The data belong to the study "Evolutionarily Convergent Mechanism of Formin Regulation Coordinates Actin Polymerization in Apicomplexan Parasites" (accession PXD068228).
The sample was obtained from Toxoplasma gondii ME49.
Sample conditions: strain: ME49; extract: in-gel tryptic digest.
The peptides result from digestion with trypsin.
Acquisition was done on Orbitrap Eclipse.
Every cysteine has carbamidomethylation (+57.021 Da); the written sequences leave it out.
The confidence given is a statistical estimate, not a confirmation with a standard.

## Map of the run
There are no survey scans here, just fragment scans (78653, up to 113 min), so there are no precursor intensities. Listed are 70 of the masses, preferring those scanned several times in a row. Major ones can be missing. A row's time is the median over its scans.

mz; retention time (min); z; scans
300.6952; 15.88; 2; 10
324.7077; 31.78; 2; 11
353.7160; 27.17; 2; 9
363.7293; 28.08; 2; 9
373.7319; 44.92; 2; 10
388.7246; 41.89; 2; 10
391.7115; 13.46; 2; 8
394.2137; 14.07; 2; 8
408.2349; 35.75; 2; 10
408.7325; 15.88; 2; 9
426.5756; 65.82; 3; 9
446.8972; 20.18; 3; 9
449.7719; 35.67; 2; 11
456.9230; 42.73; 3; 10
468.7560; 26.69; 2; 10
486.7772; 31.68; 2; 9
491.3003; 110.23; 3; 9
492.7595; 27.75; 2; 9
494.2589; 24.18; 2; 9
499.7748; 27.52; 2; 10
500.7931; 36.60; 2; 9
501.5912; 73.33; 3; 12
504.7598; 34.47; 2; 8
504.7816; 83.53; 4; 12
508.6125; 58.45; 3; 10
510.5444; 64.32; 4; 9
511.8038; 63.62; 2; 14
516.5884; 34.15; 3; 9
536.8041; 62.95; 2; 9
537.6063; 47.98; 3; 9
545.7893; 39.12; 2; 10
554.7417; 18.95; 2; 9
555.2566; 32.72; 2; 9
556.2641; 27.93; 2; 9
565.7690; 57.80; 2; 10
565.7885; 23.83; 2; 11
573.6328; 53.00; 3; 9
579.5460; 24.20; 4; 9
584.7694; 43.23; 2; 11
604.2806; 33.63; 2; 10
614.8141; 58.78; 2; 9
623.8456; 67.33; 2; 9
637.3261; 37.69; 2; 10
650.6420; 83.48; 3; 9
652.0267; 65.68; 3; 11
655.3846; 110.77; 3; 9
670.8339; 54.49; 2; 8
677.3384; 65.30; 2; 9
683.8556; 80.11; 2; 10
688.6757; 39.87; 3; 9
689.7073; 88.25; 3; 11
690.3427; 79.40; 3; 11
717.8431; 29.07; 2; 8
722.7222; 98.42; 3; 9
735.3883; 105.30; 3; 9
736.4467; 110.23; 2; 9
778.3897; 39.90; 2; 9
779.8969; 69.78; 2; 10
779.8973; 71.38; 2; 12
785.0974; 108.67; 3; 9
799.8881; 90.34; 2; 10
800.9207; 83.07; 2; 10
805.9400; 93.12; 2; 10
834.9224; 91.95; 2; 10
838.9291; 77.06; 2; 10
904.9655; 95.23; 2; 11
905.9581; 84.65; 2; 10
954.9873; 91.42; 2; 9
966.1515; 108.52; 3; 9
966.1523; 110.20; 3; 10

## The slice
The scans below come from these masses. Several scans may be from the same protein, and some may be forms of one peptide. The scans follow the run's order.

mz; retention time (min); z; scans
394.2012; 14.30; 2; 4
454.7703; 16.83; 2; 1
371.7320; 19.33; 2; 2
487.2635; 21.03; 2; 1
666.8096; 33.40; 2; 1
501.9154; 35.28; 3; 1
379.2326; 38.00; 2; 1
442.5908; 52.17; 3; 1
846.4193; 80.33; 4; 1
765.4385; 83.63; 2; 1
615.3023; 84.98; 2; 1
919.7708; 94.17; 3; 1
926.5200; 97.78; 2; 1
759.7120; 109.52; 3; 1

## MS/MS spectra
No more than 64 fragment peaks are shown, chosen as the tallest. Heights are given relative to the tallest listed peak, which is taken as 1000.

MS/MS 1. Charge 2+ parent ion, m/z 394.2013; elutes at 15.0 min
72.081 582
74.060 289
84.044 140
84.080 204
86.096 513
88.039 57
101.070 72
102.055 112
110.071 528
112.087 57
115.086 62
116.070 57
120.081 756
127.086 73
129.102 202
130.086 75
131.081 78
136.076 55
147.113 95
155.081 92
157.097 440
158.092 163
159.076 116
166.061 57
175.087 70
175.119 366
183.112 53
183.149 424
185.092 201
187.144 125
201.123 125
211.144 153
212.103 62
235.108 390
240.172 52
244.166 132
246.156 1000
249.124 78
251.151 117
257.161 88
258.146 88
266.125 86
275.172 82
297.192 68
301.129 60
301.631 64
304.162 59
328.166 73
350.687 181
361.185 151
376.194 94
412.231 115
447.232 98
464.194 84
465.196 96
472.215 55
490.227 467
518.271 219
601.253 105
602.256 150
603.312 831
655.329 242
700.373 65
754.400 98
Fragment annotation: y1 +R at 175.12, y2 +A at 246.16, y3 +D at 361.19, y4 +E at 490.23, y5 +L at 603.31, y6 +P at 700.37, y6²⁺ at 350.69, b2 +SP at 185.09, y1-NH3 at 158.09, y4-H2O at 472.22, a2 at 157.10, Imm-E-H2O at 84.04, Imm-L/I at 86.10, Imm-D at 88.04, Imm-E at 102.06, Imm-R-NH3 at 112.09
Candidate: SPLEDAR
Match probability: 99%
Other possibilities: -
Protein: Elongation factor G, mitochondrial (TGME49_260170, S8GCD1)
Another precursor seems to contribute: TGGPIVHAASGGR, charge 3, m/z 393.88; its peaks: b2 at 159.08, y4 at 376.19, y5 at 447.23, y6 at 518.27, y7 at 655.33, y8 at 754.40

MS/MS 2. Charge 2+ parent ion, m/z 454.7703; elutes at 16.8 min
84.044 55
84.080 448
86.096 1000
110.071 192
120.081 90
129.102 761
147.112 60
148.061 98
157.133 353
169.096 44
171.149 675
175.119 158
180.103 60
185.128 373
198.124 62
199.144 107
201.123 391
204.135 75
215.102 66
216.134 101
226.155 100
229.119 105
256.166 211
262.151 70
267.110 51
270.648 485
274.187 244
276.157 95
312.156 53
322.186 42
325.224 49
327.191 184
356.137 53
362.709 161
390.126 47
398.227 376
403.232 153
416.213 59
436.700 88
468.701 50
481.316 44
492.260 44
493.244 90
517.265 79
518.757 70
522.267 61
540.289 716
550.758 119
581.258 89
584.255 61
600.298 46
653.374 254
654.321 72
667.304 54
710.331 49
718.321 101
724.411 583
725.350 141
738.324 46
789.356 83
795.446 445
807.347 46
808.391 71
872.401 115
Fragment annotation: y1 +R at 175.12, y2 +V at 274.19, y3 +E at 403.23, y4 +H at 540.29, y4²⁺ at 270.65, y5 +I at 653.37, y5²⁺ at 327.19, y6 +A at 724.41, y6²⁺ at 362.71, y7 +A at 795.45, y7²⁺ at 398.23, b2 +IA at 185.13, b3 +A at 256.17, a2 at 157.13, int(EV-CO) at 201.12, int(EV) at 229.12, int(HE) at 267.11, int(AIH) at 322.19, Imm-E-H2O at 84.04, Imm-L/I at 86.10, Imm-H at 110.07
Candidate: IAAIHEVR
Match probability: 99%
Other possibilities: -
Protein: Elongation factor G, mitochondrial (TGME49_260170, S8GCD1)

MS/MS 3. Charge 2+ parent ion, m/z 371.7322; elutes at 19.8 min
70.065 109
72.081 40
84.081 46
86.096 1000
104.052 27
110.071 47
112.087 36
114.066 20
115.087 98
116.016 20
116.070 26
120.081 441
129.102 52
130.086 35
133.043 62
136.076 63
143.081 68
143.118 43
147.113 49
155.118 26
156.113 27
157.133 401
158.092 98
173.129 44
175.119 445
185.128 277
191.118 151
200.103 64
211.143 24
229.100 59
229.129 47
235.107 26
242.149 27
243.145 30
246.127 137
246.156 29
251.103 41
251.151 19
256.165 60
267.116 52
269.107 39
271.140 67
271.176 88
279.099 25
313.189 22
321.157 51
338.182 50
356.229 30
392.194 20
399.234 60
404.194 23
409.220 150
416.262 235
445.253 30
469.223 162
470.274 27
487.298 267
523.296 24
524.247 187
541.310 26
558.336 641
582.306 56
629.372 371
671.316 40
Fragment annotation: y1 +R at 175.12, y4 +GAL at 416.26, y5 +A at 487.30, y6 +A at 558.34, y7 +A at 629.37, b2 +LA at 185.13, b3 +A at 256.17, y1-NH3 at 158.09, y2-NH3 at 271.18, y4-NH3 at 399.23, y5-NH3 at 470.27, y6-NH3 at 541.31, a2 at 157.13, int(AA-CO) at 115.09, int(AA) at 143.08, int(AAG) at 200.10, int(GAL) at 242.15, int(AAAG) at 271.14, int(AGAL) at 313.19, Imm-L/I at 86.10, Imm-R-NH3 at 112.09
Candidate: LAAAGALR
Match probability: 99%
Other possibilities: -
Protein: Elongation factor G, mitochondrial (TGME49_260170, S8GCD1)

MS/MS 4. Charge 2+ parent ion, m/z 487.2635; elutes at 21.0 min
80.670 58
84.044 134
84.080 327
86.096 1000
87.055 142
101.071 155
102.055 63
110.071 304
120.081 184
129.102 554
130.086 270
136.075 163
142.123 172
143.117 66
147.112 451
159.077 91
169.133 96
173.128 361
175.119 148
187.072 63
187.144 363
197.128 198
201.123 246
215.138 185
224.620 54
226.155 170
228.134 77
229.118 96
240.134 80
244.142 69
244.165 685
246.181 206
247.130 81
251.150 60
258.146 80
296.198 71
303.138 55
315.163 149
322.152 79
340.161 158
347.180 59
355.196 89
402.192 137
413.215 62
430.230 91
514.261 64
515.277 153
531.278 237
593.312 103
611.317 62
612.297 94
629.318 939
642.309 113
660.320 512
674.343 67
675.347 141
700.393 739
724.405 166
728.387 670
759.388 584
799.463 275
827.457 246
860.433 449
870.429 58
Fragment annotation: y1 +K at 147.11, y2 +P at 244.17, y4 +GE at 430.23, y5 +T at 531.28, y6 +E at 660.32, y7 +V at 759.39, y8 +T at 860.43, b2 +LT at 215.14, y1-H2O at 129.10, y1-NH3 at 130.09, y2-H2O at 226.16, y3-H2O at 355.20, y6-H2O at 642.31, y6-NH3²⁺ at 322.15, b2-H2O at 197.13, b3-H2O at 296.20, a2 at 187.14, Imm-E-H2O at 84.04, Imm-K-NH3 at 84.08, Imm-L/I at 86.10, Imm-E at 102.06
Candidate: LTVETGEPK
Match probability: 99%
Other possibilities: -
Protein: Elongation factor G, mitochondrial (TGME49_260170, S8GCD1)

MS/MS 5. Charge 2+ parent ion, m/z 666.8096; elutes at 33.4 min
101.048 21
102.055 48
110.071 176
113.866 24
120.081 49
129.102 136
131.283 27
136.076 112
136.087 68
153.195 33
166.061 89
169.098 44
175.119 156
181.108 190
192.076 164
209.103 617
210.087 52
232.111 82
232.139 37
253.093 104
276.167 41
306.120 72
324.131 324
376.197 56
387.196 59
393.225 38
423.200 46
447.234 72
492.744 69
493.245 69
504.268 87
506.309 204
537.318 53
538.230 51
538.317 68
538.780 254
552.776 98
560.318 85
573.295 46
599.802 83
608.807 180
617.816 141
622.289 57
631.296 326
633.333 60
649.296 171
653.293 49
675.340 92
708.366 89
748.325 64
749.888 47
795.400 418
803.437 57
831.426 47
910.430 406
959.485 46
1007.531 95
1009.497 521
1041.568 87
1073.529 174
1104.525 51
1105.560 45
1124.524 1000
Fragment annotation: y1 +R at 175.12, y3 +AF at 393.23, y4 +I at 506.31, y6 +SD at 708.37, y7 +S at 795.40, y8 +D at 910.43, y9 +V at 1009.50, y10 +D at 1124.52, y11²⁺ +H at 631.30, b2 +AH at 209.10, b3 +D at 324.13, b4 +V at 423.20, b5 +D at 538.23, y3-NH3 at 376.20, y11-H2O²⁺ at 622.29, b3-H2O at 306.12, a2 at 181.11, int(HD) at 253.09, Imm-H at 110.07, Imm-F at 120.08
Candidate: AHDVDSSDIAFR
Match probability: 90%
Other possibilities: -
Protein: Elongation factor G, mitochondrial (TGME49_260170, S8GCD1)

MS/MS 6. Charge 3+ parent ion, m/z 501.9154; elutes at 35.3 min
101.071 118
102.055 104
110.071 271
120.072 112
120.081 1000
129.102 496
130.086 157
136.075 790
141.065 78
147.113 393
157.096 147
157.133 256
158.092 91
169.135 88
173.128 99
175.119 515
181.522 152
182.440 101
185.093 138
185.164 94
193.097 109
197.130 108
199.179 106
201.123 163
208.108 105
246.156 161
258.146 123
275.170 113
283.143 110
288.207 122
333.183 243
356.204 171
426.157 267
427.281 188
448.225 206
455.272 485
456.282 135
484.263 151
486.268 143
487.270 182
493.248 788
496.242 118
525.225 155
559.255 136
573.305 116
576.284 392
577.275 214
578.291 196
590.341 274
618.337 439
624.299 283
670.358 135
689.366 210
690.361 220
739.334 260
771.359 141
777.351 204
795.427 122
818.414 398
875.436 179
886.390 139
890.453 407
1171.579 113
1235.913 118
Fragment annotation: y1 +K at 147.11, y3 +GE at 333.18, y4 +Y at 496.24, y6 +GA at 624.30, y7 +D at 739.33, y8 +F at 886.39, y9²⁺ +Y at 525.23, b3 +RQA at 356.20, b4 +V at 455.27, b5 +Y at 618.34, y1-H2O at 129.10, y1-NH3 at 130.09, y2-H2O at 258.15, b10-H2O²⁺ at 577.28, a4 at 427.28, a5 at 590.34, Imm-Q at 101.07, Imm-E at 102.06, Imm-F at 120.08, Imm-Y at 136.08
Candidate: RQAVYFDGAYGEK
Match probability: 90%
Other possibilities: -
Protein: Elongation factor G, mitochondrial (TGME49_260170, S8GCD1)

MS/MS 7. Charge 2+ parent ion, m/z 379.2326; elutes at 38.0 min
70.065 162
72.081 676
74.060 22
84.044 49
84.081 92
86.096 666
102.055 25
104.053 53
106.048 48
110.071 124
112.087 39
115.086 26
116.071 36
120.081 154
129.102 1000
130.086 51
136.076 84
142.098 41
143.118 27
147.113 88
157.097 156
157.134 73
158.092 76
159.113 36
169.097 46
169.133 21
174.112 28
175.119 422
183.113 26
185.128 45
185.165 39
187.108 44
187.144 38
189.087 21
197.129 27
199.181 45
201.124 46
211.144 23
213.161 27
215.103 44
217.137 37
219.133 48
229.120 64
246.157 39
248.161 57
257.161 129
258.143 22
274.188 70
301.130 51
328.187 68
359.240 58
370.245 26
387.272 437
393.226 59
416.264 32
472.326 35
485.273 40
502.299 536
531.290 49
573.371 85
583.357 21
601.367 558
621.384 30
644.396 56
Fragment annotation: y1 +R at 175.12, y2 +V at 274.19, y3 +I at 387.27, y4 +D at 502.30, y5 +V at 601.37, b2 +GV at 157.10, y1-NH3 at 158.09, y2-NH3 at 257.16, y3-NH3 at 370.25, y4-NH3 at 485.27, y5-H2O at 583.36, a2 at 129.10, int(IV-CO) at 185.17, int(VD-CO) at 187.11, int(DI-CO) at 201.12, int(IV) at 213.16, int(VD) at 215.10, int(DI) at 229.12, int(VDI) at 328.19, Imm-V at 72.08, Imm-L/I at 86.10, Imm-R-NH3 at 112.09
Candidate: GVVDIVR
Match probability: 99%
Other possibilities: -
Protein: Elongation factor G, mitochondrial (TGME49_260170, S8GCD1)

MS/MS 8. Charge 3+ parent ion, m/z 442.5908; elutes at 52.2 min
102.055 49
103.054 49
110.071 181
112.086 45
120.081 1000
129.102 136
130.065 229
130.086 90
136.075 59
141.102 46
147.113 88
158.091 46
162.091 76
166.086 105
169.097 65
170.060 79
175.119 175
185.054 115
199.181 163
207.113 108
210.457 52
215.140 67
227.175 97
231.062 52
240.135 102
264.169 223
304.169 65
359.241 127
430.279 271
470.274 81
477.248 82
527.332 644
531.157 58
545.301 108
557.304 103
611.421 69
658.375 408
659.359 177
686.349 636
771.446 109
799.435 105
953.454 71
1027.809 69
Fragment annotation: y1 +R at 175.12, y3 +AL at 359.24, y4 +A at 430.28, y5 +P at 527.33, y5²⁺ at 264.17, b4 at 470.27, b5 +S at 557.30, b6 +E at 686.35, b7 +I at 799.44, y1-NH3 at 158.09, b2-NH3²⁺ at 120.08, int(PA-CO) at 141.10, int(PA) at 169.10, int(PAA) at 240.14, Imm-E at 102.06, Imm-R-NH3 at 112.09
Candidate: VRVDSEIPAALR
Match probability: 99%
Other possibilities: -
Protein: Elongation factor G, mitochondrial (TGME49_260170, S8GCD1)

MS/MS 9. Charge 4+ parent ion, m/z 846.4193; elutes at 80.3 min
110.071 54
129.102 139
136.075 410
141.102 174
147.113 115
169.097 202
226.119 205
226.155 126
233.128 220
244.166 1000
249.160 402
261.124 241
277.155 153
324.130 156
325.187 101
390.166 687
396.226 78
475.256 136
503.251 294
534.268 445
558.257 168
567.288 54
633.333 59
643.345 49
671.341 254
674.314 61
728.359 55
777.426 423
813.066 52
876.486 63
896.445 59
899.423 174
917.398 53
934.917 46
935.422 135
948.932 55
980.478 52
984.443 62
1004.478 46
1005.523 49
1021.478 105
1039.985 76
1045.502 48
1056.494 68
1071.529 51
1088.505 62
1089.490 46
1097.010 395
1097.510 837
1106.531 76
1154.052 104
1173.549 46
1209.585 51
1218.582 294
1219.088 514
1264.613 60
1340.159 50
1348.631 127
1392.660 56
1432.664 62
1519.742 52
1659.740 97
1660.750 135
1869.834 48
Fragment annotation: y1 +K at 147.11, y2 +P at 244.17, y5 +HAD at 567.29, y7 +PL at 777.43, y8 +V at 876.49, y9 +E at 1005.52, y18²⁺ at 1056.49, y21²⁺ +PQV at 1218.58, b2 +YL at 277.16, y1-H2O at 129.10, y2-H2O at 226.16, y19-NH3²⁺ at 1097.51, y21-H2O²⁺ at 1209.59, a2 at 249.16, int(PA-CO) at 141.10, int(PA) at 169.10, int(PQ) at 226.12, int(PY-CO) at 233.13, int(PY) at 261.12, int(HAD) at 324.13, int(PQV) at 325.19, int(PYE) at 390.17, int(PQVA) at 396.23, int(PYEI) at 503.25, int(PLHAD) at 534.27, int(PAPYE) at 558.26, int(PAPYEI) at 671.34, int(PQVAYD) at 674.31, int(PYEIPQ) at 728.36, Imm-H at 110.07, Imm-Y at 136.08, y21²⁺ 13C at 1219.09
Candidate: YLPAPYEIPQVAYDQDKQEEEVPLHADPK
Match probability: 90%
Other possibilities: -
Protein: Elongation factor G, mitochondrial (TGME49_260170, S8GCD1)

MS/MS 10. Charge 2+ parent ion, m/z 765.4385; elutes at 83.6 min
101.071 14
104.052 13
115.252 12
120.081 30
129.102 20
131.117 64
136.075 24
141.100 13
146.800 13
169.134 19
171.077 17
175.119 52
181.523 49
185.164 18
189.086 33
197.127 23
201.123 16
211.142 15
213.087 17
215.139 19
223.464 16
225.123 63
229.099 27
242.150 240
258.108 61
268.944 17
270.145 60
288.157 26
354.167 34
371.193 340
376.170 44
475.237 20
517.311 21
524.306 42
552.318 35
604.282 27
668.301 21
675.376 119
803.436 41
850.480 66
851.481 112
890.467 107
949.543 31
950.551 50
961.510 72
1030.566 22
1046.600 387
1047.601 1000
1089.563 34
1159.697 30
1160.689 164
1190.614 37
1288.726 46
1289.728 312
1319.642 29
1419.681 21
Fragment annotation: y1 +R at 175.12, y4 +TYL at 552.32, y7 +GQL at 850.48, y8 +V at 949.54, y9 +P at 1046.60, y10 +L at 1159.70, y11 +E at 1288.73, b2 +IQ at 242.15, b3 +E at 371.19, b2-NH3 at 225.12, b3-NH3 at 354.17, Imm-Q at 101.07, Imm-Y at 136.08
Candidate: IQELPVGQLTYLR
Match probability: 99%
Other possibilities: -
Protein: Elongation factor G, mitochondrial (TGME49_260170, S8GCD1)

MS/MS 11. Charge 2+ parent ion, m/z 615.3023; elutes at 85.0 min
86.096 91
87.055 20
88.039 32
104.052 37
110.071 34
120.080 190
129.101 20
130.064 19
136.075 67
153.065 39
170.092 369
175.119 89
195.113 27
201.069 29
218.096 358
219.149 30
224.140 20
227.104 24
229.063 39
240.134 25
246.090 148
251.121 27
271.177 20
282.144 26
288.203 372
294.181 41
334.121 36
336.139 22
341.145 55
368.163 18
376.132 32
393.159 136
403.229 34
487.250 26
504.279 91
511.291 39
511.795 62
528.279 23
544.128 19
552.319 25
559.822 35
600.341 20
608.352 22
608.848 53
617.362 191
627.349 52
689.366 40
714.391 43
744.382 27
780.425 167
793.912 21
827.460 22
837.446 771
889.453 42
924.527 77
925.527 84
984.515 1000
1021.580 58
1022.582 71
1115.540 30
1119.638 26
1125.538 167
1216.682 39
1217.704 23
Fragment annotation: y1 +R at 175.12, y2 +L at 288.20, y3 +D at 403.23, y4 +T at 504.28, y5 +I at 617.36, y6 +Y at 780.43, y7 +G at 837.45, y8 +F at 984.52, b2 +NM at 246.09, b3 +F at 393.16, y2-NH3 at 271.18, y4-NH3 at 487.25, y5-NH3 at 600.34, b2-NH3 at 229.06, b3-NH3 at 376.13, a1 at 87.06, a2 at 218.10, int(MFG) at 336.14, int(FGY) at 368.16, Imm-L/I at 86.10, Imm-D at 88.04, Imm-M at 104.05, Imm-F at 120.08, Imm-Y at 136.08
Candidate: NMFGYITDLR
Match probability: 99%
Other possibilities: -
Protein: Elongation factor G, mitochondrial (TGME49_260170, S8GCD1)

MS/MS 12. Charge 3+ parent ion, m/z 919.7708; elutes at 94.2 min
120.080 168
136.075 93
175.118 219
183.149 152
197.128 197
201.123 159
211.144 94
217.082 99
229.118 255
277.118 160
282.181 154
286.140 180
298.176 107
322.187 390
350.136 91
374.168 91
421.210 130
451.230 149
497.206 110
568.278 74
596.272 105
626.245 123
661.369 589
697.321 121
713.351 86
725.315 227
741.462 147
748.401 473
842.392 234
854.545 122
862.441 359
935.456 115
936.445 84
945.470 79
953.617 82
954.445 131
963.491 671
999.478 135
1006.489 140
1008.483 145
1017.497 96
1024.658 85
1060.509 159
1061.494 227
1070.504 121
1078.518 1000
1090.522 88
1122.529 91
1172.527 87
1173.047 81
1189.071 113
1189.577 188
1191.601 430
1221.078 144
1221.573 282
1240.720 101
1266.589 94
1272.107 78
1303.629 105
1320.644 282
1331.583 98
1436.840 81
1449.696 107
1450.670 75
Fragment annotation: y1 +R at 175.12, y2 +F at 322.19, y3 +E at 451.23, y5 +PI at 661.37, y6 +S at 748.40, y7 +N at 862.44, y8 +T at 963.49, y9 +D at 1078.52, y10 +I at 1191.60, y11 +E at 1320.64, y12 +E at 1449.70, b2 +VE at 229.12, b3 +G at 286.14, b5 +YF at 596.27, b6 +E at 725.32, b8 +PI at 935.46, b9 +A at 1006.49, b11 +TN at 1221.57, y9-H2O at 1060.51, y9-NH3 at 1061.49, y11-NH3 at 1303.63, y18-NH3²⁺ at 1008.48, a2 at 201.12, a5 at 568.28, a6 at 697.32, int(PI-CO) at 183.15, int(PI) at 211.14, int(SE) at 217.08, int(FE) at 277.12, int(PIA) at 282.18, int(SPI) at 298.18, int(EGY) at 350.14, int(ATNS) at 374.17, int(EGYF) at 497.21, Imm-F at 120.08, Imm-Y at 136.08
Candidate: VEGYFEPIATNSEEIDTNSPIEFR
Match probability: 99%
Other possibilities: -
Protein: Elongation factor G, mitochondrial (TGME49_260170, S8GCD1)

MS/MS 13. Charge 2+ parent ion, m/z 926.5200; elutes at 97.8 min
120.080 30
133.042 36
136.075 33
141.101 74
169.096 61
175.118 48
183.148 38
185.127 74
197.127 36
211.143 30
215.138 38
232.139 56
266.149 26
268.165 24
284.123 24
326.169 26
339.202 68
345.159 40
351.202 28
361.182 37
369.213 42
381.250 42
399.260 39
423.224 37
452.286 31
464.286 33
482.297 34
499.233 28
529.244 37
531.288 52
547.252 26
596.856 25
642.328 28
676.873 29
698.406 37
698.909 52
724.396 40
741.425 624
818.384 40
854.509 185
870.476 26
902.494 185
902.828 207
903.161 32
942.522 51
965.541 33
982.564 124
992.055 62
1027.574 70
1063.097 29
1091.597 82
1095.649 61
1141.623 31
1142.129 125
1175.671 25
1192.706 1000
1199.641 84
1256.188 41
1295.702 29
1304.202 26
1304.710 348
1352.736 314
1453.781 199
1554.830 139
Fragment annotation: y1 +R at 175.12, y2 +G at 232.14, y3 +E at 361.18, y5 +GL at 531.29, y7 +PI at 741.43, y8 +I at 854.51, y9 +Q at 982.56, y10 +L at 1095.65, y11 +P at 1192.71, y11²⁺ at 596.86, y12 +C at 1352.74, y12²⁺ at 676.87, y13 +T at 1453.78, y14 +T at 1554.83, b2 +LA at 185.13, b4 +IT at 399.26, b8 at 870.48, y7-NH3 at 724.40, y9-NH3 at 965.54, y11-NH3 at 1175.67, b4-H2O at 381.25, b5-H2O at 482.30, b6-H2O at 642.33, int(PL-CO) at 183.15, int(IT-H2O) at 197.13, int(PL) at 211.14, int(IT) at 215.14, int(PIG) at 268.17, int(PLQ) at 339.20, int(PLQI) at 452.29, int(CPLQ) at 499.23, Imm-C(cam) at 133.04
Candidate: LAITTCPLQIPIGLEGR
Match probability: 99%
Other possibilities: -
Protein: Elongation factor G, mitochondrial (TGME49_260170, S8GCD1)

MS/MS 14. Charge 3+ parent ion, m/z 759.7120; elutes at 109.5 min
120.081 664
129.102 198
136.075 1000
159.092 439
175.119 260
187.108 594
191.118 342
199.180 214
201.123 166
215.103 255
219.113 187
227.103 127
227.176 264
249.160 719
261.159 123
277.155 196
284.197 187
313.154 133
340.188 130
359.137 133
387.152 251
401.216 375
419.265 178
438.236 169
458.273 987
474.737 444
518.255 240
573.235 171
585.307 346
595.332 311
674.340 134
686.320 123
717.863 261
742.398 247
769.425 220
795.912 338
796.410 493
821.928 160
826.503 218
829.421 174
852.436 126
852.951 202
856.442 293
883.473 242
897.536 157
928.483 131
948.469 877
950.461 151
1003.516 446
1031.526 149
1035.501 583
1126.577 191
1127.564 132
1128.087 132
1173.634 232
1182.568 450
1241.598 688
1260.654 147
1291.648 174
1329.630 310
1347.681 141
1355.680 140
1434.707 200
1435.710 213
Fragment annotation: y1 +R at 175.12, y3 +PE at 401.22, y9 at 948.47, y9²⁺ at 474.74, y10 +S at 1035.50, y10²⁺ at 518.26, y11 +F at 1182.57, y12 +F at 1329.63, y15²⁺ +LSL at 821.93, b2 +AF at 219.11, a2 at 191.12, Imm-F at 120.08
Candidate: AFESSLLSLFFSPGGQAHPER
Match probability: 90%
Other possibilities: -
Protein: Uncharacterized protein (TGME49_219738, S8EQT6)
Another precursor seems to contribute: DVGDWLGVSSSGLFNFHPSVR, charge 3, m/z 759.38; its peaks: b2 at 215.10, b4 at 387.15, y4 at 458.27, b5 at 573.24, y5 at 595.33, b6 at 686.32, y6 at 742.40, y7 at 856.44, y8 at 1003.52, y11 at 1260.65, y12 at 1347.68

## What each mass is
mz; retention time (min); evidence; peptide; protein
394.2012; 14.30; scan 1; SPLEDAR; Elongation factor G, mitochondrial (S8GCD1)
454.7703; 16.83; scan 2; IAAIHEVR; Elongation factor G, mitochondrial (S8GCD1)
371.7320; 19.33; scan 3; LAAAGALR; Elongation factor G, mitochondrial (S8GCD1)
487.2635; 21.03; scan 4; LTVETGEPK; Elongation factor G, mitochondrial (S8GCD1)
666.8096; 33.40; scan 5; AHDVDSSDIAFR; Elongation factor G, mitochondrial (S8GCD1)
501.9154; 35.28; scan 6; RQAVYFDGAYGEK; Elongation factor G, mitochondrial (S8GCD1)
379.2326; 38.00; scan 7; GVVDIVR; Elongation factor G, mitochondrial (S8GCD1)
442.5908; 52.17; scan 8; VRVDSEIPAALR; Elongation factor G, mitochondrial (S8GCD1)
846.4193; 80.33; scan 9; YLPAPYEIPQVAYDQDKQEEEVPLHADPK; Elongation factor G, mitochondrial (S8GCD1)
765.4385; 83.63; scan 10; IQELPVGQLTYLR; Elongation factor G, mitochondrial (S8GCD1)
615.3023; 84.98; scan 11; NMFGYITDLR; Elongation factor G, mitochondrial (S8GCD1)
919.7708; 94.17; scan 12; VEGYFEPIATNSEEIDTNSPIEFR; Elongation factor G, mitochondrial (S8GCD1)
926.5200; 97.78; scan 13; LAITTCPLQIPIGLEGR; Elongation factor G, mitochondrial (S8GCD1)
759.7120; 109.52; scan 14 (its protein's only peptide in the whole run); AFESSLLSLFFSPGGQAHPER; Uncharacterized protein (S8EQT6) (rests on one peptide)

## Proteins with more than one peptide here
- Scans 1, 2, 3, 4, 5, 6, 7, 8, 9, 10, 11, 12 and 13: 13 peptides of Elongation factor G, mitochondrial (TGME49_260170, S8GCD1). These scans cover residues 186-193, 330-346, 349-387, 454-482, 492-504, 647-655, 685-708, 754-773 and 833-842 of its 883 residues.